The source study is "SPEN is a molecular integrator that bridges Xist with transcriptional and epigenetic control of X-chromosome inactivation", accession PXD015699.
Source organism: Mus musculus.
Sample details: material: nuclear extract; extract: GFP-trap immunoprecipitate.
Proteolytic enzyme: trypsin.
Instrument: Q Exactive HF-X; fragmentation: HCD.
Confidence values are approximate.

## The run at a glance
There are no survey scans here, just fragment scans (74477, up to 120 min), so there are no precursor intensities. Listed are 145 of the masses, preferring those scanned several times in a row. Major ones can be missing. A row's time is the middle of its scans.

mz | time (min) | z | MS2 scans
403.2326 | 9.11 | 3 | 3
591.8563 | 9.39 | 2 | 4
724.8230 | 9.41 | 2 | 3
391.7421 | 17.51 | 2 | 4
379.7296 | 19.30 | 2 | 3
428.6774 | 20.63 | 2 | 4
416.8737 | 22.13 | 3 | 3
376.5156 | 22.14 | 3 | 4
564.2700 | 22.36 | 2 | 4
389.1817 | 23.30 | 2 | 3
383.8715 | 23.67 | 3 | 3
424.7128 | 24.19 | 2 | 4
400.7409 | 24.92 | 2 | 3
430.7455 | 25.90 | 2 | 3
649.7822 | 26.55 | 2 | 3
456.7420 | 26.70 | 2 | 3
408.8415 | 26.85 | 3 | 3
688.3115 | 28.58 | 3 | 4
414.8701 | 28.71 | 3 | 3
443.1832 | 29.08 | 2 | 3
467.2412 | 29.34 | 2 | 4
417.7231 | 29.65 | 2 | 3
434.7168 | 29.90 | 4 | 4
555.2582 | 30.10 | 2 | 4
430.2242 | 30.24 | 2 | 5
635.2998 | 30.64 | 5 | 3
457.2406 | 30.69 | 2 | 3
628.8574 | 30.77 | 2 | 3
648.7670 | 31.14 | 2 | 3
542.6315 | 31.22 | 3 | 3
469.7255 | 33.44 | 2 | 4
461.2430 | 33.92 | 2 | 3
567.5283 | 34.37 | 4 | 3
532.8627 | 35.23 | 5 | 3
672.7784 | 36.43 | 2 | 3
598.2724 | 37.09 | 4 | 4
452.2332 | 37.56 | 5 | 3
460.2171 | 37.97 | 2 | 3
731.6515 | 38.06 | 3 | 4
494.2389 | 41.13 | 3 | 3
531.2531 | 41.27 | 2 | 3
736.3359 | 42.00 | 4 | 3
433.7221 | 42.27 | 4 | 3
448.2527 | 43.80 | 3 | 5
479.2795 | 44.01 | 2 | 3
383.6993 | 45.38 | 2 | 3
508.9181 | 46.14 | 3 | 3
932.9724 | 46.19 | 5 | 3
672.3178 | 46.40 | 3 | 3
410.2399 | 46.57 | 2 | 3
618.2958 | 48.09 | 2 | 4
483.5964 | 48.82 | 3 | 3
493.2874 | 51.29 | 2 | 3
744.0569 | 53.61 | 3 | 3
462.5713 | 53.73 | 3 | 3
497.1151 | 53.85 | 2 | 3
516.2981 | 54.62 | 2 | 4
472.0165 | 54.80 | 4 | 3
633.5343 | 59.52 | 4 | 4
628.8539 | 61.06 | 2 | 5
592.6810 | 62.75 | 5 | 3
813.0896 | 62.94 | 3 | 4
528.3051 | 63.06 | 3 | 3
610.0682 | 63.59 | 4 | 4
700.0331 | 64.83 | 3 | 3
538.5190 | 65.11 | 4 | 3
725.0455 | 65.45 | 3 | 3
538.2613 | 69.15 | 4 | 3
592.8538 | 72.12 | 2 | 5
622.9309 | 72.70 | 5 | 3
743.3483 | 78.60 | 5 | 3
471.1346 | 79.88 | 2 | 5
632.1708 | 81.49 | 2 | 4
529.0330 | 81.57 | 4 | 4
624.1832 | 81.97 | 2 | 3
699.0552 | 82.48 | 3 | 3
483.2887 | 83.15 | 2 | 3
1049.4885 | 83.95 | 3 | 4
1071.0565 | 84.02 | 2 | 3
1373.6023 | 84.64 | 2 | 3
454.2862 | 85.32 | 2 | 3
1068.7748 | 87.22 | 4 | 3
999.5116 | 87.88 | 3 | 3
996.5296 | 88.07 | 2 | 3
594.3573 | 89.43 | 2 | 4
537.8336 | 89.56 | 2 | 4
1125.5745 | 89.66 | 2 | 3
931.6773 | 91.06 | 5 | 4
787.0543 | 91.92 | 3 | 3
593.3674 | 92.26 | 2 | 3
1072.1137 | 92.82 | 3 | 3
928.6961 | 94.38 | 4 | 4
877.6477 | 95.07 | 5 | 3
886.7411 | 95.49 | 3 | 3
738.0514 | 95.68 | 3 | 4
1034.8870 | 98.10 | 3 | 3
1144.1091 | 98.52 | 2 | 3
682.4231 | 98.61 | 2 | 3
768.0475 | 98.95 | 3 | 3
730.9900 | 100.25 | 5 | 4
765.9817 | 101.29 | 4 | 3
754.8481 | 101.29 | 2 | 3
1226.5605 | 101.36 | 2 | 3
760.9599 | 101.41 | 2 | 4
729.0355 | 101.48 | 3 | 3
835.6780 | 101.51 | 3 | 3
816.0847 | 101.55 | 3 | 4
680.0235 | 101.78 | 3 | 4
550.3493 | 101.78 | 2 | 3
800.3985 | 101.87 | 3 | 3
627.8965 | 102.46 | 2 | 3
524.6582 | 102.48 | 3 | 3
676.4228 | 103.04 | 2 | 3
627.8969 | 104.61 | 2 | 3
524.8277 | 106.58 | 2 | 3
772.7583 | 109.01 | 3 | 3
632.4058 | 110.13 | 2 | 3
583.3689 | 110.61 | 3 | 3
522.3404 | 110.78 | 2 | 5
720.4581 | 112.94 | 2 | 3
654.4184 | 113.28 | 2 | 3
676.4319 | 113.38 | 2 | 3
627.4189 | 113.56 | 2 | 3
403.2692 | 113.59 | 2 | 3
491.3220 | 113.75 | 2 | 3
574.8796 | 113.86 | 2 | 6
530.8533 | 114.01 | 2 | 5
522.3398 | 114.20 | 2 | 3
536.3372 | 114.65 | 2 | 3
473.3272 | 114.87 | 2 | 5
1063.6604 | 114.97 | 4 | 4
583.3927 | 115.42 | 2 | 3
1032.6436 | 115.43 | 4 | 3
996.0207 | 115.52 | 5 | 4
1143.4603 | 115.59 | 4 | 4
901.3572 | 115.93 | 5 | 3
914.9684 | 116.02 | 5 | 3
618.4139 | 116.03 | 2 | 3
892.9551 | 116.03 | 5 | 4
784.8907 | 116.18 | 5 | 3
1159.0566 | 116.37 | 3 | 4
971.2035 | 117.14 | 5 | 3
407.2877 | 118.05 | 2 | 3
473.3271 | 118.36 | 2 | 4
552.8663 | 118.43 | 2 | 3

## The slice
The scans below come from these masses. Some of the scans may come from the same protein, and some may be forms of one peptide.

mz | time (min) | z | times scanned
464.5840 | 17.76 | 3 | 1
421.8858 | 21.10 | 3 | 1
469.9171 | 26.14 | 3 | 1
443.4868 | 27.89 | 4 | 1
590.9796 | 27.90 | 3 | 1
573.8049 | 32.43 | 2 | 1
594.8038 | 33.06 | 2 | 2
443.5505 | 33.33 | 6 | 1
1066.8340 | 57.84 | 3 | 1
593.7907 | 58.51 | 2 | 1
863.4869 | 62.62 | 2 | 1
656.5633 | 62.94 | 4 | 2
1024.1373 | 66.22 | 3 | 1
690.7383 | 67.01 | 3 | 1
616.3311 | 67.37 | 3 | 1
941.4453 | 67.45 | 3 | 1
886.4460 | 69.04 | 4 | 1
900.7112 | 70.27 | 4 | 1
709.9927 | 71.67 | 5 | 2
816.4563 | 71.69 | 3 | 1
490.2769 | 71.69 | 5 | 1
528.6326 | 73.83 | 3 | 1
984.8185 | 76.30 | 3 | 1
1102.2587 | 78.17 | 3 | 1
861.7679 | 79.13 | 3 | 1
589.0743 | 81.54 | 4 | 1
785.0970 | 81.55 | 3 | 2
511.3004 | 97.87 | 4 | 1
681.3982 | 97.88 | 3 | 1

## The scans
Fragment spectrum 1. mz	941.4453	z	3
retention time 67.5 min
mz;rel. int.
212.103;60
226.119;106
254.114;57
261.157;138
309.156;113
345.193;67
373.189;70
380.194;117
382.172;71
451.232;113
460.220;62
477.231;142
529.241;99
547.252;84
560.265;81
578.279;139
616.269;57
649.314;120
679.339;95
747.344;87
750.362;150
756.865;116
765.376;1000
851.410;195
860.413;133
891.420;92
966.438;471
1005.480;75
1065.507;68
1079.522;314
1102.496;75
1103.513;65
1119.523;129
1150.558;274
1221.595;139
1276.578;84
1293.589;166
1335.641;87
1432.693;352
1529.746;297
Candidate: SSPAGFSFGAGVNNPPNAAIDTTATSENK
Certainty: high
From: Nuclear pore complex protein Nup153 (Nup153, E9Q3G8)
Peak identities: 212.103 = int(NP), 226.119 = int(PAG), 254.114 = b(3)-H2O+, 261.157 = y(2)+, 309.156 = int(NPP), 373.189 = int(PAGF), 380.194 = int(PPNA), 382.172 = b(5)-H2O+, 451.232 = int(PPNAA), 460.220 = int(PAGFS), 477.231 = y(4)+, 529.241 = b(6)-H2O+, 547.252 = b(6)+, 560.265 = y(5)-H2O+, 578.279 = y(5)+, 616.269 = b(7)-H2O+, 649.314 = y(6)+, 750.362 = y(7)+, 756.865 = y(15)-NH3++, 765.376 = y(15)++, 851.410 = y(8)+, 966.438 = b(11)+, 1065.507 = b(12)+, 1079.522 = y(10)+, 1150.558 = y(11)+, 1221.595 = y(12)+, 1293.589 = b(14)+, 1335.641 = y(13)+, 1432.693 = y(14)+, 1529.746 = y(15)+

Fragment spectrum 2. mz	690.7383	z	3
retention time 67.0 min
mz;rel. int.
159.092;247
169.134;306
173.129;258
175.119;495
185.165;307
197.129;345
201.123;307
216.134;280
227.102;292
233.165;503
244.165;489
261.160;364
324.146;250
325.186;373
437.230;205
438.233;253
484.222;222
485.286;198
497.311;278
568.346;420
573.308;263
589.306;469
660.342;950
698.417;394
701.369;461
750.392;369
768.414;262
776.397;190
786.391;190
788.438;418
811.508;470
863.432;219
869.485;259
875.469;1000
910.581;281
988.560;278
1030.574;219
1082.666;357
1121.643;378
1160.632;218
Candidate: IRVESLLVTAISKASAQQR
Certainty: high
From: ATP-dependent RNA helicase DHX15 (Dhx15, O35286)
Peak identities: 173.129 = int(SL-CO), 175.119 = y(1)+, 201.123 = int(SL), 216.134 = int(SK), 438.233 = y(8)++, 497.311 = b(9)-H2O++, 589.306 = y(5)+, 660.342 = y(6)+, 698.417 = b(6)+, 788.438 = y(7)+, 811.508 = b(7)+, 875.469 = y(8)+, 910.581 = b(8)+, 988.560 = y(9)+, 1082.666 = b(10)+, 1160.632 = y(11)+

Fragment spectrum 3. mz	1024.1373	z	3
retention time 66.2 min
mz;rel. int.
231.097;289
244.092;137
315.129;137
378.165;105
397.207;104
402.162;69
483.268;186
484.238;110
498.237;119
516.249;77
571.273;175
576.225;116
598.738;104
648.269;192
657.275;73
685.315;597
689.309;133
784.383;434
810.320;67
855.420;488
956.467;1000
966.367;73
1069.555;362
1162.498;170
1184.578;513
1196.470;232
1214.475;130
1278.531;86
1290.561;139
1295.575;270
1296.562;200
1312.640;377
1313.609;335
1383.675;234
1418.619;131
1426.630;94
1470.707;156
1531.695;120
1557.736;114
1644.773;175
Candidate: TEFSGSNSSSETVLSSSAQDITAVNSSSYK
Certainty: high
From: Nuclear pore complex protein Nup153 (Nup153, E9Q3G8)
Peak identities: 231.097 = b(2)+, 244.092 = int(QD), 315.129 = int(AQD), 378.165 = b(3)+, 397.207 = y(3)+, 402.162 = int(SAQD), 484.238 = y(4)+, 571.273 = y(5)+, 685.315 = y(6)+, 784.383 = y(7)+, 810.320 = b(8)+, 855.420 = y(8)+, 956.467 = y(9)+, 1069.555 = y(10)+, 1184.578 = y(11)+, 1196.470 = b(12)-H2O+, 1214.475 = b(12)+, 1312.640 = y(12)+, 1383.675 = y(13)+, 1426.630 = b(14)+, 1470.707 = y(14)+, 1557.736 = y(15)+, 1644.773 = y(16)+
Likely interfering peptide: TPMSVLQQTGGSMMDGPGPR (2+, m/z 1023.98): 483.268 = y(5)+, 516.249 = b(5)+, 1162.498 = y(12)+, 1290.561 = y(13)+, 1418.619 = y(14)+, 1531.695 = y(15)+

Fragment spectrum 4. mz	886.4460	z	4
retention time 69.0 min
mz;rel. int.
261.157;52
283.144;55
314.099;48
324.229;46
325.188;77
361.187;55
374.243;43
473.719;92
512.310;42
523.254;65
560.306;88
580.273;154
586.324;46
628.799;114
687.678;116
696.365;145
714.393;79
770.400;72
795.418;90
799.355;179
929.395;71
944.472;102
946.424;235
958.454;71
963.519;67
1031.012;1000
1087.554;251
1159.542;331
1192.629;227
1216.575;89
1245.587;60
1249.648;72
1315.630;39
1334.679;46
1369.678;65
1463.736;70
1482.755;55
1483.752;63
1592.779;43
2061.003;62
Candidate: DSENKGPAFVNPLIPENKEEEELFKQGELNK
Certainty: fairly high
From: Acyl-coenzyme A thioesterase 9, mitochondrial (Acot9, Q9R0X4)
Peak identities: 261.157 = y(2)+, 314.099 = b(3)-H2O+, 324.229 = int(PLI), 325.188 = int(NPL), 361.187 = int(FVN), 374.243 = y(3)+, 473.719 = b(9)++, 523.254 = b(10)++, 560.306 = y(5)+, 580.273 = b(11)++, 628.799 = b(12)++, 687.678 = y(17)+++, 795.418 = y(20)+++, 799.355 = b(8)+, 929.395 = b(9)-NH3+, 946.424 = b(9)+, 963.519 = y(8)+, 1031.012 = y(17)++, 1087.554 = y(18)++, 1159.542 = b(11)+, 1192.629 = y(20)++, 1249.648 = y(21)++, 1334.679 = y(11)+, 1369.678 = b(13)+, 1463.736 = y(12)+, 1482.755 = b(14)+, 1483.752 = b(26)-NH3++, 1592.779 = y(13)+, 2061.003 = y(17)+

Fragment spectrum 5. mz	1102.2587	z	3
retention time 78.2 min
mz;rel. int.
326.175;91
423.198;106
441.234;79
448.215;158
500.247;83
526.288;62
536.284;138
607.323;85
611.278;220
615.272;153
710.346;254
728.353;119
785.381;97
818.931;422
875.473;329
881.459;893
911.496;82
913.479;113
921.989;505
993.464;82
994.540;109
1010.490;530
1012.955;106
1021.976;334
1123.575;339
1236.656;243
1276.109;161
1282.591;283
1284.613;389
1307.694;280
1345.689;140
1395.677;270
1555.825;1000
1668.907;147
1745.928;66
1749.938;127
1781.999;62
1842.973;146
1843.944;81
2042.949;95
Candidate: REVDDLGPEVGDIKIIPLYSTLPPQQQQR
Certainty: fairly high
From: ATP-dependent RNA helicase DHX15 (Dhx15, O35286)
Peak identities: 441.234 = y(7)++, 500.247 = b(4)+, 615.272 = b(5)+, 710.346 = b(6)-H2O+, 728.353 = b(6)+, 785.381 = b(7)+, 818.931 = b(15)++, 875.473 = b(16)++, 881.459 = y(7)+, 993.464 = b(9)-H2O+, 994.540 = y(8)+, 1282.591 = b(12)+, 1345.689 = y(11)+, 1395.677 = b(13)+, 1555.825 = y(13)+, 1668.907 = y(14)+, 1749.938 = b(16)+, 1781.999 = y(15)+

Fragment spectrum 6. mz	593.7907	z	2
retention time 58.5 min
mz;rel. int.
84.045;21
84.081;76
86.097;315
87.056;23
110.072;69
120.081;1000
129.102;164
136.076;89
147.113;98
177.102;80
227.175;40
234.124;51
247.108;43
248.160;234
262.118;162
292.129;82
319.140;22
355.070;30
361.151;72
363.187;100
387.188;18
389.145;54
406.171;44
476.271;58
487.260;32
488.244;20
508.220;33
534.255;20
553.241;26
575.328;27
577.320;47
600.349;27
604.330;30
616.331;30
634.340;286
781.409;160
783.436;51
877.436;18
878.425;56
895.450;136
Candidate: SGFNFGTLDTK
Certainty: high
From: Nuclear pore complex protein Nup153 (Nup153, E9Q3G8)
Peak identities: 84.081 = immonium K-NH3, 86.097 = immonium L/I, 87.056 = immonium N, 120.081 = immonium F, 129.102 = y(1)-H2O+, 147.113 = y(1)+, 234.124 = int(FN-CO), 248.160 = y(2)+, 262.118 = int(FN), 292.129 = b(3)+, 319.140 = int(GFN), 363.187 = y(3)+, 387.188 = int(GTLD), 389.145 = b(4)-NH3+, 406.171 = b(4)+, 476.271 = y(4)+, 553.241 = b(5)+, 577.320 = y(5)+, 616.331 = y(6)-H2O+, 634.340 = y(6)+, 781.409 = y(7)+, 877.436 = y(8)-H2O+, 878.425 = y(8)-NH3+, 895.450 = y(8)+

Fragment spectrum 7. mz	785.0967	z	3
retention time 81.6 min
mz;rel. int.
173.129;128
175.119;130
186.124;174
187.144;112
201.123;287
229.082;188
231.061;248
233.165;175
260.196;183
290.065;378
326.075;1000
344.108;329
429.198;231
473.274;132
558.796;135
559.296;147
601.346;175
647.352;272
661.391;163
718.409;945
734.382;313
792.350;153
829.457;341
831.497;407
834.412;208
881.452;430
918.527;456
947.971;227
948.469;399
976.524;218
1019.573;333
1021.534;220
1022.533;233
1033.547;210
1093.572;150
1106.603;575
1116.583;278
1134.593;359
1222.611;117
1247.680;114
Candidate: KPAFNLSAFGTLSTSLGNSSILK
Certainty: high
From: Nuclear pore complex protein Nup153 (Nup153, E9Q3G8)
Peak identities: 173.129 = int(LS-CO), 187.144 = y(3)++, 201.123 = int(LS), 260.196 = y(2)+, 558.796 = b(11)-H2O++, 559.296 = b(11)-H2O++ iso1, 601.346 = y(12)-H2O++, 661.391 = y(6)+, 718.409 = y(7)+, 829.457 = b(8)+, 831.497 = y(8)+, 918.527 = y(9)+, 976.524 = b(9)+, 1019.573 = y(10)+, 1033.547 = b(10)+, 1106.603 = y(11)+, 1116.583 = b(11)-H2O+, 1134.593 = b(11)+, 1247.680 = b(12)+

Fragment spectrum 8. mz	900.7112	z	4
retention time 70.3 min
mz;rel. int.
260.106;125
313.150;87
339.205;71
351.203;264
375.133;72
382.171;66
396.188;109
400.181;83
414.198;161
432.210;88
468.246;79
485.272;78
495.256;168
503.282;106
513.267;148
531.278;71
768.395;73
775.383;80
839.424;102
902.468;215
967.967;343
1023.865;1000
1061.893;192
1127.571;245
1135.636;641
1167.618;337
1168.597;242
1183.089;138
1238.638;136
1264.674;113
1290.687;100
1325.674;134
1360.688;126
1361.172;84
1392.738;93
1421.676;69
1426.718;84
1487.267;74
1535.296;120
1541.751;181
Candidate: VGSSSLPSSSMFVLGRTEEKQQEPVTSTSLVFGK
Certainty: low
From: Nuclear pore complex protein Nup153 (Nup153, E9Q3G8), if the peptide is right
Peak identities: 313.150 = b(4)-H2O+, 351.203 = y(3)+, 400.181 = b(5)-H2O+, 503.282 = a(6)+, 513.267 = b(6)-H2O+, 531.278 = b(6)+, 967.967 = b(19)-NH3++, 1023.865 = y(28)+++, 1135.636 = y(11)+, 1167.618 = y(21)++, 1264.674 = y(12)+, 1290.687 = y(23)++, 1392.738 = y(13)+, 1535.296 = y(28)++
Likely interfering peptide: MQDTSASFGYQLDLPK (2+, m/z 900.93): 260.106 = b(2)+, 375.133 = b(3)+, 1238.638 = y(11)+, 1325.674 = y(12)+, 1426.718 = y(13)+, 1541.751 = y(14)+

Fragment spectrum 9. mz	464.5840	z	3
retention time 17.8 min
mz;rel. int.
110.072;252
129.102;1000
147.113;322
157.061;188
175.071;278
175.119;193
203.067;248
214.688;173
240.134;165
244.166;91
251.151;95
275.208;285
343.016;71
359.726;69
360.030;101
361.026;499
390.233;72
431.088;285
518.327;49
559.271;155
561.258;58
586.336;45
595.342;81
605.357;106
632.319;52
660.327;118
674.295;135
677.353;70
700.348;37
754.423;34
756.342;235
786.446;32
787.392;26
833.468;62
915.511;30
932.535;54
Candidate: SDEKVDLSKDKK
Certainty: high
From: GATOR2 complex protein MIOS (Mios, Q8VE19)
Peak identities: 129.102 = y(1)-H2O+, 147.113 = y(1)+, 175.071 = a(2)+, 203.067 = b(2)+, 251.151 = y(4)-NH3++, 275.208 = y(2)+, 359.726 = y(6)++, 390.233 = y(3)+, 518.327 = y(4)+, 559.271 = b(5)+, 586.336 = y(10)-H2O++, 595.342 = y(10)++, 605.357 = y(5)+, 674.295 = b(6)+, 787.392 = b(7)+, 833.468 = y(7)+, 915.511 = y(8)-NH3+, 932.535 = y(8)+

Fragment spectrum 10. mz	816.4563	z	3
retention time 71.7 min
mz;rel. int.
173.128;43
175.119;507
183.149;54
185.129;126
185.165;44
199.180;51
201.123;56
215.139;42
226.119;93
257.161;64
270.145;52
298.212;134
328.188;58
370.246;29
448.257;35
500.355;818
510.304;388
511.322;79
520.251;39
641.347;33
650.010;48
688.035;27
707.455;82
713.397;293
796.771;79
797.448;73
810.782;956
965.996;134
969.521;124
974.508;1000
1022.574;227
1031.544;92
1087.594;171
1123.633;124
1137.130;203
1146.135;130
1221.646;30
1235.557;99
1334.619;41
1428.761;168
Candidate: RLQLPVWEYKDRFTDILVR
Certainty: fairly high
From: ATP-dependent RNA helicase DHX15 (Dhx15, O35286)
Peak identities: 175.119 = y(1)+, 257.161 = y(2)-NH3+, 370.246 = y(3)-NH3+, 500.355 = y(4)+, 510.304 = y(8)++, 520.251 = int(DRFT), 707.455 = b(6)+, 713.397 = y(11)++, 810.782 = parent-NH3+++, 965.996 = b(15)-NH3++, 974.508 = b(15)++, 1022.574 = b(8)+, 1087.594 = b(17)++, 1137.130 = b(18)++, 1146.135 = y(18)++, 1428.761 = b(11)+

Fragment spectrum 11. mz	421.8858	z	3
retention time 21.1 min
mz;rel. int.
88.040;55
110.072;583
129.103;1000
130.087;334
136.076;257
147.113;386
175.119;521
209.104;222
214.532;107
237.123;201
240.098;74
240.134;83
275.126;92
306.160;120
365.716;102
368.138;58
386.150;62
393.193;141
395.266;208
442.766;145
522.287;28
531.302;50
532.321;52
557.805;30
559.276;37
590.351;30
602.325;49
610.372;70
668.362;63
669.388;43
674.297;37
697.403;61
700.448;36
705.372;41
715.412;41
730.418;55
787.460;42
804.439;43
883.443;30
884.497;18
Against scan 9, the neutral mass is about 128.09 Da lighter. Recurring here: scan 9's b(5)+, b(6)+ and y(1)+. Moved by the same mass, divided by the ion's charge: scan 9's y(7)+ to 705.372 (y(6)+ here), y(8)+ to 804.439 (y(7)+ here), y(10)++ to 531.302 (y(9)++ here).
Candidate: SDEKVDLSKDK
Certainty: high
From: GATOR2 complex protein MIOS (Mios, Q8VE19)
Peak identities: 88.040 = immonium D, 129.103 = y(1)-H2O+, 130.087 = y(1)-NH3+, 147.113 = y(1)+, 522.287 = y(9)-H2O++, 531.302 = y(9)++, 559.276 = b(5)+, 590.351 = y(5)+, 674.297 = b(6)+, 705.372 = y(6)+, 804.439 = y(7)+

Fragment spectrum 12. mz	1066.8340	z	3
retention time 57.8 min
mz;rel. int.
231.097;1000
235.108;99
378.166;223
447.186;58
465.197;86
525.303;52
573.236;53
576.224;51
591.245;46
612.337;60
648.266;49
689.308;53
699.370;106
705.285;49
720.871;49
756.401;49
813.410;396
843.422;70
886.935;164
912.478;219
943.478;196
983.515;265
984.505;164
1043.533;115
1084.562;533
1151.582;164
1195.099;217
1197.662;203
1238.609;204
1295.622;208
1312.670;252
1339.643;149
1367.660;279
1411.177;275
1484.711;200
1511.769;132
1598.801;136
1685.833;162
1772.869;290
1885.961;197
Against scan 3, the neutral mass is about 128.09 Da heavier. Recurring here: that scan's b(2)+ and b(3)+. Shifted by that mass: scan 3's y(3)+ to 525.303 (y(4)+ here), y(4)+ to 612.337 (y(5)+ here), y(5)+ to 699.370 (y(6)+ here), y(6)+ to 813.410 (y(7)+ here), y(7)+ to 912.478 (y(8)+ here).
Candidate: TEFSGSNSSSETVLSSSAQDITAVNSSSYKK
Certainty: high
From: Nuclear pore complex protein Nup153 (Nup153, E9Q3G8)
Peak identities: 231.097 = b(2)+, 235.108 = int(FS), 378.166 = b(3)+, 447.186 = b(4)-H2O+, 465.197 = b(4)+, 525.303 = y(4)+, 591.245 = b(6)-H2O+, 612.337 = y(5)+, 699.370 = y(6)+, 705.285 = b(7)-H2O+, 720.871 = y(13)++, 813.410 = y(7)+, 843.422 = y(16)++, 886.935 = y(17)++, 912.478 = y(8)+, 943.478 = y(18)++, 983.515 = y(9)+, 984.505 = y(19)-NH3++, 1043.533 = y(20)++, 1084.562 = y(10)+, 1151.582 = y(22)++, 1195.099 = y(23)++, 1238.609 = y(24)++, 1295.622 = y(25)++, 1312.670 = y(12)+, 1367.660 = y(27)++, 1411.177 = y(28)++, 1484.711 = y(29)++, 1511.769 = y(14)+, 1598.801 = y(15)+, 1685.833 = y(16)+, 1772.869 = y(17)+, 1885.961 = y(18)+

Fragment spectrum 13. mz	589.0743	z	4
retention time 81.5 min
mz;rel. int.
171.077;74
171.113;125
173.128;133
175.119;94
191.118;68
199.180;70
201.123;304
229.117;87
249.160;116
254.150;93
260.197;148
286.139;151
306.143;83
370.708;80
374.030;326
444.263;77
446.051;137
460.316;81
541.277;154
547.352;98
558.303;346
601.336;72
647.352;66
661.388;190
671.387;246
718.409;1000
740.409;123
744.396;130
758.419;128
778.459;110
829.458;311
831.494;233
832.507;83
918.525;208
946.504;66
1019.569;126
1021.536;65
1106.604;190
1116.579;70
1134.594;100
The same neutral mass as scan 7, in a different charge state and at about the same time. The peaks in common include that scan's b(11)+, y(2)+, y(6)+, y(7)+, y(8)+, y(9)+, y(10)+ and y(11)+.
Candidate: KPAFNLSAFGTLSTSLGNSSILK
Certainty: high
From: Nuclear pore complex protein Nup153 (Nup153, E9Q3G8)
Peak identities: 171.113 = int(LG), 173.128 = int(LS-CO), 201.123 = int(LS), 260.197 = y(2)+, 306.143 = int(SAF), 370.708 = b(7)-H2O++, 444.263 = b(4)+, 460.316 = y(4)+, 541.277 = b(5)-NH3+, 558.303 = b(5)+, 661.388 = y(6)+, 671.387 = b(6)+, 718.409 = y(7)+, 740.409 = b(7)-H2O+, 758.419 = b(7)+, 829.458 = b(8)+, 831.494 = y(8)+, 918.525 = y(9)+, 946.504 = y(19)-H2O++, 1019.569 = y(10)+, 1106.604 = y(11)+, 1116.579 = b(11)-H2O+, 1134.594 = b(11)+

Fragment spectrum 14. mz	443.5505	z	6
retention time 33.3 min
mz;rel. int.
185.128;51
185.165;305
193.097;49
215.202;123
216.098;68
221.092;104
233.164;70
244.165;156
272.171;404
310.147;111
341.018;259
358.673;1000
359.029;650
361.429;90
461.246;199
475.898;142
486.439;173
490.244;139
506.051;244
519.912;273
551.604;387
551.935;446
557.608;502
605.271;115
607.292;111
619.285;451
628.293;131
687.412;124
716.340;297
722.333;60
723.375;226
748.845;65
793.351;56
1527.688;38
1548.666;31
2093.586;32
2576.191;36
Candidate: unassigned

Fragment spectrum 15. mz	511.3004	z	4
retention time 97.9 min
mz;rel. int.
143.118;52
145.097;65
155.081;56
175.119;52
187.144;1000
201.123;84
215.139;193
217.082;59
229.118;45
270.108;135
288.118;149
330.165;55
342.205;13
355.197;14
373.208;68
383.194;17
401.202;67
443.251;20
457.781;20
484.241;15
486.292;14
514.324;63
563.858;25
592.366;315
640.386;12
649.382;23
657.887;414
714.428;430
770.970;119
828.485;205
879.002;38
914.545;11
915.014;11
Candidate: TLATDILMGVLKEVVRQR
Certainty: high
From: ATP-dependent RNA helicase DHX15 (Dhx15, O35286)
Peak identities: 175.119 = y(1)+, 187.144 = a(2)+, 201.123 = int(DI-CO), 215.139 = b(2)+, 217.082 = int(TD), 229.118 = int(DI), 270.108 = int(ATD-H2O), 288.118 = int(ATD), 330.165 = int(TDI), 342.205 = int(DIL), 401.202 = int(LATD), 443.251 = int(TDIL), 457.781 = y(7)++, 484.241 = b(5)-H2O+, 514.324 = y(8)++, 563.858 = y(9)++, 592.366 = y(10)++, 640.386 = y(5)-NH3+, 657.887 = y(11)++, 714.428 = y(12)++, 770.970 = y(13)++, 828.485 = y(14)++, 879.002 = y(15)++, 914.545 = y(7)+

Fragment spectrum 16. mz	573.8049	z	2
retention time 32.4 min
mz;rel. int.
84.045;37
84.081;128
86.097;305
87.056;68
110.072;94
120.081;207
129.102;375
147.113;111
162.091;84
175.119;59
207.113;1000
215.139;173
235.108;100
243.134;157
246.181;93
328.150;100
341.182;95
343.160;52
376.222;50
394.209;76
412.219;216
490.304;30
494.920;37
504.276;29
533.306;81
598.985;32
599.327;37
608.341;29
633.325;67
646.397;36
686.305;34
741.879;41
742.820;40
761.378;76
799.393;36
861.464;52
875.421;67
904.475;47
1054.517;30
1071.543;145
Candidate: LEEENEKKK
Certainty: low
Peak identities: 84.045 = immonium E-H2O, 84.081 = immonium K-NH3, 86.097 = immonium L/I, 87.056 = immonium N, 129.102 = y(1)-H2O+, 147.113 = y(1)+, 215.139 = a(2)+, 243.134 = b(2)+, 646.397 = y(5)+, 904.475 = y(7)+

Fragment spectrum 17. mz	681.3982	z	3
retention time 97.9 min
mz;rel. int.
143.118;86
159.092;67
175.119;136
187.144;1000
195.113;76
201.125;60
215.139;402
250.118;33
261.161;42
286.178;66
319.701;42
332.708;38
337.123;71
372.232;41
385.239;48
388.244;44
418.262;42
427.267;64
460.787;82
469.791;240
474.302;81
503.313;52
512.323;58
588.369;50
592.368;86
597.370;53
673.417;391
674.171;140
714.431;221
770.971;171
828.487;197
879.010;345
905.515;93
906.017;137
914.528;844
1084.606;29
The same neutral mass as scan 15, at another charge and at about the same time. Shared peaks include scan 15's b(2)+, y(1)+, y(10)++, y(12)++, y(13)++, y(14)++ and y(15)++.
Candidate: TLATDILMGVLKEVVRQR
Certainty: fairly high
From: ATP-dependent RNA helicase DHX15 (Dhx15, O35286)
Peak identities: 175.119 = y(1)+, 187.144 = a(2)+, 215.139 = b(2)+, 286.178 = b(3)+, 592.368 = y(10)++, 714.431 = y(12)++, 770.971 = y(13)++, 828.487 = y(14)++, 879.010 = y(15)++, 905.515 = y(16)-H2O++, 906.017 = y(16)-NH3++, 914.528 = y(16)++

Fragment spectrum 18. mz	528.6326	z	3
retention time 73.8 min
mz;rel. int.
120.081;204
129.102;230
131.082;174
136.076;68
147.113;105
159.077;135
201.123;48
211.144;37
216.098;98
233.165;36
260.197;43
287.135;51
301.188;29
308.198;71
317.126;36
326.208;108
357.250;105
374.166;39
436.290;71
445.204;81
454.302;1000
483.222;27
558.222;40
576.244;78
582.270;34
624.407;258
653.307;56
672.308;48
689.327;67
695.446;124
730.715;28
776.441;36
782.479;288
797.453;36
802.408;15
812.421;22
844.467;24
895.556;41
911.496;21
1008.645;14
Candidate: ASTNAMLISAGLPPLK
Certainty: high
From: ATP-dependent RNA helicase DHX15 (Dhx15, O35286)
Peak identities: 129.102 = y(1)-H2O+, 131.082 = a(2)+, 147.113 = y(1)+, 159.077 = b(2)+, 201.123 = int(IS), 211.144 = int(LP), 216.098 = int(TN), 260.197 = y(2)+, 287.135 = int(TNA), 308.198 = int(LPP), 317.126 = int(NAM), 357.250 = y(3)+, 374.166 = b(4)+, 436.290 = y(4)-H2O+, 445.204 = b(5)+, 454.302 = y(4)+, 576.244 = b(6)+, 624.407 = y(6)+, 672.308 = b(7)-NH3+, 689.327 = b(7)+, 695.446 = y(7)+, 782.479 = y(8)+, 802.408 = b(8)+, 895.556 = y(9)+, 1008.645 = y(10)+

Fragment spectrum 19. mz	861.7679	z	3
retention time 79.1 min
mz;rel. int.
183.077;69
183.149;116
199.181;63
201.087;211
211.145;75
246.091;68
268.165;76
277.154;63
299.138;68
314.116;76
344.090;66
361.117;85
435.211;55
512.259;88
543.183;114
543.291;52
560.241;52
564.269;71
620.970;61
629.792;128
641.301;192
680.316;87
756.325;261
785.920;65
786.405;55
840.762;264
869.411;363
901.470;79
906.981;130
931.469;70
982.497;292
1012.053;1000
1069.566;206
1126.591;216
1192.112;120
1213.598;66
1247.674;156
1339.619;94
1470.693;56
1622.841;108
Candidate: EAMNDPLLERYGVIILDEAHER
Certainty: high
From: ATP-dependent RNA helicase DHX15 (Dhx15, O35286)
Peak identities: 183.077 = b(2)-H2O+, 183.149 = int(PL-CO), 201.087 = b(2)+, 211.145 = int(PL), 246.091 = int(MN), 314.116 = b(3)-H2O+, 361.117 = int(MND), 435.211 = y(7)++, 512.259 = y(4)+, 543.183 = b(5)-H2O+, 641.301 = y(5)+, 756.325 = y(6)+, 785.920 = y(13)++, 869.411 = y(7)+, 906.981 = y(15)++, 982.497 = y(8)+, 1012.053 = y(17)++, 1069.566 = y(18)++, 1126.591 = y(19)++, 1192.112 = y(20)++, 1470.693 = b(13)-H2O+

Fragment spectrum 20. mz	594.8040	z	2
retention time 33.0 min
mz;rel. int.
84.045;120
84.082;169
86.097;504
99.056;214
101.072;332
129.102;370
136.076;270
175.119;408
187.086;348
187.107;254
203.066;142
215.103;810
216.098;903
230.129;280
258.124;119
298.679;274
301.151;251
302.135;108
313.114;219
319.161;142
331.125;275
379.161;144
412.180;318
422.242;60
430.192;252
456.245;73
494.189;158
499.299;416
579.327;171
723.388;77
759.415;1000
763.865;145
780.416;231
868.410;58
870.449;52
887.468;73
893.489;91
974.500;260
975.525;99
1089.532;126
Candidate: VDSQYPPVQR
Certainty: high
From: Nuclear pore complex protein Nup153 (Nup153, E9Q3G8)
Peak identities: 84.045 = immonium Q-NH3, 101.072 = immonium Q, 136.076 = immonium Y, 175.119 = y(1)+, 187.107 = a(2)+, 203.066 = int(DS), 215.103 = b(2)+, 216.098 = int(SQ), 298.679 = y(5)++, 302.135 = b(3)+, 313.114 = int(DSQ-H2O), 331.125 = int(DSQ), 379.161 = int(SQY), 412.180 = b(4)-H2O+, 422.242 = int(PPVQ), 430.192 = b(4)+, 494.189 = int(DSQY), 499.299 = y(4)+, 579.327 = y(5)-NH3+, 759.415 = y(6)+, 870.449 = y(7)-NH3+, 887.468 = y(7)+, 974.500 = y(8)+, 1089.532 = y(9)+

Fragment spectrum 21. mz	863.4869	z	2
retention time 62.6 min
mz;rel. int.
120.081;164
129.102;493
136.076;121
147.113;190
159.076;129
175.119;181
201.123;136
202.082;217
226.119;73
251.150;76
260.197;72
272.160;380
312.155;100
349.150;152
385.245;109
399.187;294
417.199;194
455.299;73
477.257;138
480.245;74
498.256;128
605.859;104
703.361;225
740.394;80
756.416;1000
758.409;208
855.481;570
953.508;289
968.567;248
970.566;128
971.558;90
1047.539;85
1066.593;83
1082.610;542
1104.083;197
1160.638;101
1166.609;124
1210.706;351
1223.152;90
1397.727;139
Candidate: VTESVKNIVPGWLQR
Certainty: high
From: Nuclear pore complex protein Nup153 (Nup153, E9Q3G8)
Peak identities: 175.119 = y(1)+, 201.123 = b(2)+, 312.155 = b(3)-H2O+, 399.187 = b(4)-H2O+, 417.199 = b(4)+, 455.299 = int(VKNI), 498.256 = b(5)-H2O+, 605.859 = y(10)++, 740.394 = b(7)-H2O+, 756.416 = y(6)+, 758.409 = b(7)+, 855.481 = y(7)+, 968.567 = y(8)+, 970.566 = b(9)+, 1082.610 = y(9)+, 1210.706 = y(10)+
Likely interfering peptide: SALIIEQRELEDKIHLGEEQLK (3+, m/z 864.47): 147.113 = y(1)+, 159.076 = b(2)+, 260.197 = y(2)+, 272.160 = b(3)+, 385.245 = b(4)+, 703.361 = y(6)+, 953.508 = y(8)+, 1066.593 = y(9)+, 1397.727 = b(12)+

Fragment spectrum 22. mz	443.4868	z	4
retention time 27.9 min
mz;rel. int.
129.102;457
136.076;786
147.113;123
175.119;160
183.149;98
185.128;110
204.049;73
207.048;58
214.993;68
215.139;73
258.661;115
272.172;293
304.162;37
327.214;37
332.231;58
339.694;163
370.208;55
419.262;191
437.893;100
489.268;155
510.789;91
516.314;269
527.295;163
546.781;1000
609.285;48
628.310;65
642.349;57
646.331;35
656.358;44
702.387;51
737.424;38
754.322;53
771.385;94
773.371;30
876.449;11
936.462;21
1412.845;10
Candidate: RHRLDLGEDYPSGKK
Certainty: high
From: ATP-dependent RNA helicase DHX15 (Dhx15, O35286)
Peak identities: 129.102 = y(1)-H2O+, 136.076 = immonium Y, 147.113 = y(1)+, 258.661 = y(5)++, 332.231 = y(3)+, 339.694 = b(5)++, 370.208 = int(PSGK), 419.262 = y(4)+, 489.268 = b(8)++, 516.314 = y(5)+, 546.781 = b(9)++, 628.310 = b(10)++

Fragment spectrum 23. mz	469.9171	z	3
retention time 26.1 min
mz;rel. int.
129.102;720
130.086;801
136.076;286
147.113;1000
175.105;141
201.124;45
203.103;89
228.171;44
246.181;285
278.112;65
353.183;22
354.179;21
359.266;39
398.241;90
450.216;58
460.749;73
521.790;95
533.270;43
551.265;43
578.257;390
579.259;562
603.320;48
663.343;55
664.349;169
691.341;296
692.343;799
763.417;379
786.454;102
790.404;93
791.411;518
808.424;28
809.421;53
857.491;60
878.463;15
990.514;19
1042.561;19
Candidate: TTYGGAAAAVRQNK
Certainty: low
From: Nuclear pore complex protein Nup153 (Nup153, E9Q3G8), if the peptide is right
Peak identities: 129.102 = y(1)-H2O+, 130.086 = y(1)-NH3+, 136.076 = immonium Y, 147.113 = y(1)+, 175.105 = a(2)+, 203.103 = b(2)+, 278.112 = int(YGG), 521.790 = y(11)++, 603.320 = y(12)++, 786.454 = y(7)+, 857.491 = y(8)+, 1042.561 = y(11)+

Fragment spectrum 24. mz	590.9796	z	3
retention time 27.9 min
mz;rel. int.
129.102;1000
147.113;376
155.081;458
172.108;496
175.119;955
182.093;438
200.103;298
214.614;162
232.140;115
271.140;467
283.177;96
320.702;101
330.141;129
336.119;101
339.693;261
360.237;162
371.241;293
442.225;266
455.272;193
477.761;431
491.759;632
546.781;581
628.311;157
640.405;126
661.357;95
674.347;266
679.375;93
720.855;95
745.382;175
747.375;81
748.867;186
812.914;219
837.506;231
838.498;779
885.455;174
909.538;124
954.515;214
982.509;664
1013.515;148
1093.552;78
The same neutral mass as scan 22, in a different charge state and at about the same time. The peaks in common include scan 22's b(5)++, b(9)++, b(10)++ and y(1)+.
Candidate: RHRLDLGEDYPSGKK
Certainty: fairly high
From: ATP-dependent RNA helicase DHX15 (Dhx15, O35286)
Peak identities: 129.102 = y(1)-H2O+, 147.113 = y(1)+, 339.693 = b(5)++, 546.781 = b(9)++, 628.311 = b(10)++, 661.357 = b(5)-NH3+, 679.375 = y(6)+, 748.867 = b(13)++, 812.914 = b(14)++, 1093.552 = y(10)+

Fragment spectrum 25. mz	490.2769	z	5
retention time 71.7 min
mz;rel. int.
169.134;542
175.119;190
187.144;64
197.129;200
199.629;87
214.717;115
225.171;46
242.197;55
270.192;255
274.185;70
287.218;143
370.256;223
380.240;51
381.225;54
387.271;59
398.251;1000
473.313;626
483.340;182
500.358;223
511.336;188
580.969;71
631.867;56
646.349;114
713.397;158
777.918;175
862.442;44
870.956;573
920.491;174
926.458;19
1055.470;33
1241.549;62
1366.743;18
The same neutral mass as scan 10, at another charge and at about the same time. Shared peaks include that scan's y(1)+, y(4)+ and y(11)++.
Candidate: RLQLPVWEYKDRFTDILVR
Certainty: high
From: ATP-dependent RNA helicase DHX15 (Dhx15, O35286)
Peak identities: 169.134 = int(PV-CO), 175.119 = y(1)+, 197.129 = int(PV), 199.629 = b(3)++, 242.197 = a(2)+, 270.192 = b(2)+, 274.185 = y(2)+, 370.256 = a(3)+, 380.240 = b(3)-H2O+, 381.225 = b(3)-NH3+, 387.271 = y(3)+, 398.251 = b(3)+, 483.340 = a(4)+, 500.358 = y(4)+, 511.336 = b(4)+, 580.969 = y(13)+++, 631.867 = y(10)++, 646.349 = y(15)+++, 713.397 = y(11)++, 777.918 = y(12)++, 862.442 = y(13)-NH3++, 870.956 = y(13)++, 920.491 = y(14)++

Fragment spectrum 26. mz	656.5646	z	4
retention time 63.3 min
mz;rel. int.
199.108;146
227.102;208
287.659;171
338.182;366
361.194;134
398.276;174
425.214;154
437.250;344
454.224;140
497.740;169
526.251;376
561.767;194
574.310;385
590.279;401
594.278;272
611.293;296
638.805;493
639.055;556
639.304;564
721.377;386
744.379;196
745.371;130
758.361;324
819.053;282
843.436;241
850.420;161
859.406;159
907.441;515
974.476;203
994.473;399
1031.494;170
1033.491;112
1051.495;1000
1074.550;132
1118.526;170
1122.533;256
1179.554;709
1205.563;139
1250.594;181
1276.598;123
Candidate: APPEFVRDVMGSSAGAGSGEFHVYR
Certainty: high
From: PRKR-interacting protein 1 (Prkrip1, Q9CWV6)
Peak identities: 199.108 = int(PE-CO), 227.102 = int(PE), 287.659 = y(4)++, 338.182 = y(2)+, 361.194 = y(5)++, 437.250 = y(3)+, 454.224 = y(7)++, 497.740 = y(8)++, 526.251 = y(9)++, 561.767 = y(10)++, 574.310 = y(4)+, 590.279 = y(11)++, 638.805 = y(24)++++, 639.055 = y(24)++++ iso1, 639.304 = y(24)++++ iso2, 721.377 = y(5)+, 819.053 = y(23)+++, 850.420 = y(6)+, 907.441 = y(7)+, 994.473 = y(8)+, 1033.491 = y(9)-H2O+, 1051.495 = y(9)+, 1122.533 = y(10)+, 1179.554 = y(11)+, 1250.594 = y(12)+, 1276.598 = y(24)++

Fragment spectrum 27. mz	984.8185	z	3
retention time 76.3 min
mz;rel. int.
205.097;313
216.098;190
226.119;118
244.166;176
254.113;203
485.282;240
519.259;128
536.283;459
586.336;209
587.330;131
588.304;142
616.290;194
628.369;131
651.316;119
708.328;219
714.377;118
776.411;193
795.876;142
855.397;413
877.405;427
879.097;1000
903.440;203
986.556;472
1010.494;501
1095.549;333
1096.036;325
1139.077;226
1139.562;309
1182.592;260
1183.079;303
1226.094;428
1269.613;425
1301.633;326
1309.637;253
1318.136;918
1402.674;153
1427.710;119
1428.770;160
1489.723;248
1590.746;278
Candidate: FGIPSSSSGLSQTLTSTGNFKFGDQGGFK
Certainty: high
From: Nuclear pore complex protein Nup153 (Nup153, E9Q3G8)
Peak identities: 205.097 = b(2)+, 216.098 = int(SQ), 519.259 = y(5)-NH3+, 536.283 = y(5)+, 651.316 = y(6)+, 708.328 = y(7)+, 795.876 = y(15)++, 855.397 = y(8)+, 879.097 = y(26)+++, 1010.494 = y(19)++, 1095.549 = y(21)++, 1139.077 = y(22)++, 1182.592 = y(23)++, 1226.094 = y(24)++, 1269.613 = y(25)++, 1301.633 = y(12)+, 1309.637 = y(26)-NH3++, 1318.136 = y(26)++, 1402.674 = y(13)+, 1489.723 = y(14)+, 1590.746 = y(15)+

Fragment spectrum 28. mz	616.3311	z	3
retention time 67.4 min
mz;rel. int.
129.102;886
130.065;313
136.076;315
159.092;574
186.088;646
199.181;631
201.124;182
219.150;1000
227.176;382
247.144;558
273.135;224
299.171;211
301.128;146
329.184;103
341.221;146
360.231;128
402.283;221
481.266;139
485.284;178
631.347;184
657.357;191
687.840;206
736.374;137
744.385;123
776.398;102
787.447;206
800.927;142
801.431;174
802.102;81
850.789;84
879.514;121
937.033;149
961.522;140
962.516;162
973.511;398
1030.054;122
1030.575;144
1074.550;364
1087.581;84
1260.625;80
Candidate: FVLINWTGEGVNDVRK
Certainty: high
From: Drebrin-like protein (Dbnl, Q62418)
Peak identities: 129.102 = y(1)-H2O+, 159.092 = immonium W, 199.181 = int(LI-CO), 219.150 = a(2)+, 227.176 = int(LI), 247.144 = b(2)+, 273.135 = int(NW-CO), 301.128 = int(NW), 341.221 = int(LIN), 360.231 = b(3)+, 402.283 = y(3)+, 631.347 = y(5)+, 687.840 = y(12)++, 744.385 = y(13)++, 787.447 = y(7)+, 800.927 = y(14)++, 801.431 = y(14)++ iso1, 973.511 = y(9)+, 1074.550 = y(10)+, 1260.625 = y(11)+

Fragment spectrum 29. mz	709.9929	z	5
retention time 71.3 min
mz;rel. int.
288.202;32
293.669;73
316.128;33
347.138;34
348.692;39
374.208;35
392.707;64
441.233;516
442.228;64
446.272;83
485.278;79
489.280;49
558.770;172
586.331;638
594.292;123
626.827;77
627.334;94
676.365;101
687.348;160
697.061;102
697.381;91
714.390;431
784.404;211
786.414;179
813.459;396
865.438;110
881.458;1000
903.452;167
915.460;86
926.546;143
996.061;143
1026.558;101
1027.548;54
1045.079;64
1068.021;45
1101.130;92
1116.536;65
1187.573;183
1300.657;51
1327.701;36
Relative to scan 5, this peptide measures about 241.17 Da heavier. The peaks in common include that scan's y(7)+ and y(7)++. Moved by the same mass, divided by the ion's charge: scan 5's b(7)+ to 1026.558 (b(9)+ here), b(16)++ to 996.061 (b(18)++ here).
Candidate: IKREVDDLGPEVGDIKIIPLYSTLPPQQQQR
Certainty: fairly high
From: ATP-dependent RNA helicase DHX15 (Dhx15, O35286)
Peak identities: 374.208 = int(PLY), 392.707 = y(6)++, 441.233 = y(7)++, 626.827 = b(11)++, 627.334 = b(11)++ iso1, 676.365 = b(12)++, 687.348 = y(5)+, 784.404 = y(6)+, 881.458 = y(7)+, 996.061 = b(18)++, 1026.558 = b(9)+, 1101.130 = b(20)++

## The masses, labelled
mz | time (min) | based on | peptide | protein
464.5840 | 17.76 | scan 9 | SDEKVDLSKDKK | Mios
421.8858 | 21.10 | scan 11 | SDEKVDLSKDK | Mios
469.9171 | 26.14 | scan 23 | TTYGGAAAAVRQNK (uncertain) | Nup153, if the peptide is right
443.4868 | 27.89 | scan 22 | RHRLDLGEDYPSGKK | Dhx15
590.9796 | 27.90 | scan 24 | RHRLDLGEDYPSGKK | Dhx15
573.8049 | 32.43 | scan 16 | LEEENEKKK (only a guess) | -
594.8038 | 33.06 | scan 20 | VDSQYPPVQR | Nup153
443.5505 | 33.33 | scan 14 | unknown | -
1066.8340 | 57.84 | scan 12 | TEFSGSNSSSETVLSSSAQDITAVNSSSYKK | Nup153
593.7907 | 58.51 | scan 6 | SGFNFGTLDTK | Nup153
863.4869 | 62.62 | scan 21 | VTESVKNIVPGWLQR | Nup153
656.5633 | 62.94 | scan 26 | APPEFVRDVMGSSAGAGSGEFHVYR | Prkrip1
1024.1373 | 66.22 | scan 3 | TEFSGSNSSSETVLSSSAQDITAVNSSSYK | Nup153
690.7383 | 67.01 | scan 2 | IRVESLLVTAISKASAQQR | Dhx15
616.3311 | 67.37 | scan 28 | FVLINWTGEGVNDVRK | Dbnl
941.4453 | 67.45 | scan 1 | SSPAGFSFGAGVNNPPNAAIDTTATSENK | Nup153
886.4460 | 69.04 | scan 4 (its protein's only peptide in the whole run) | DSENKGPAFVNPLIPENKEEEELFKQGELNK | Acot9 (rests on one peptide)
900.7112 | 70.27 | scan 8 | VGSSSLPSSSMFVLGRTEEKQQEPVTSTSLVFGK (uncertain) | Nup153, if the peptide is right
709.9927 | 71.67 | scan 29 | IKREVDDLGPEVGDIKIIPLYSTLPPQQQQR | Dhx15
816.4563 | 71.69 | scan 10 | RLQLPVWEYKDRFTDILVR | Dhx15
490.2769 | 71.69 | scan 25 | RLQLPVWEYKDRFTDILVR | Dhx15
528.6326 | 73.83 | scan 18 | ASTNAMLISAGLPPLK | Dhx15
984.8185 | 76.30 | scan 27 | FGIPSSSSGLSQTLTSTGNFKFGDQGGFK | Nup153
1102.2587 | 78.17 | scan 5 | REVDDLGPEVGDIKIIPLYSTLPPQQQQR | Dhx15
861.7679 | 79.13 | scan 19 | EAMNDPLLERYGVIILDEAHER | Dhx15
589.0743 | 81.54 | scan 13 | KPAFNLSAFGTLSTSLGNSSILK | Nup153
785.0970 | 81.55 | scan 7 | KPAFNLSAFGTLSTSLGNSSILK | Nup153
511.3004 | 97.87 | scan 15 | TLATDILMGVLKEVVRQR | Dhx15
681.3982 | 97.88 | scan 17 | TLATDILMGVLKEVVRQR | Dhx15

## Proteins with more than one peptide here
- Scans 1, 3, 6, 7, 12, 13, 20, 21 and 27: 8 peptides of Nuclear pore complex protein Nup153 (Nup153, E9Q3G8). These scans cover residues 44-58, 229-251, 358-367, 554-584, 894-922 and 1006-1045 of its 1462 residues. Scans 8 and 23 may belong here too.
- Scans 2, 5, 10, 15, 17, 18, 19, 22, 24, 25 and 29: 8 peptides of ATP-dependent RNA helicase DHX15 (Dhx15, O35286). These scans cover residues 4-18, 63-78, 134-152, 244-283, 369-399 and 451-469 of its 795 residues.
- Scans 9 and 11: 2 peptides of GATOR2 complex protein MIOS (Mios, Q8VE19). These scans cover residues 805-816 of its 875 residues.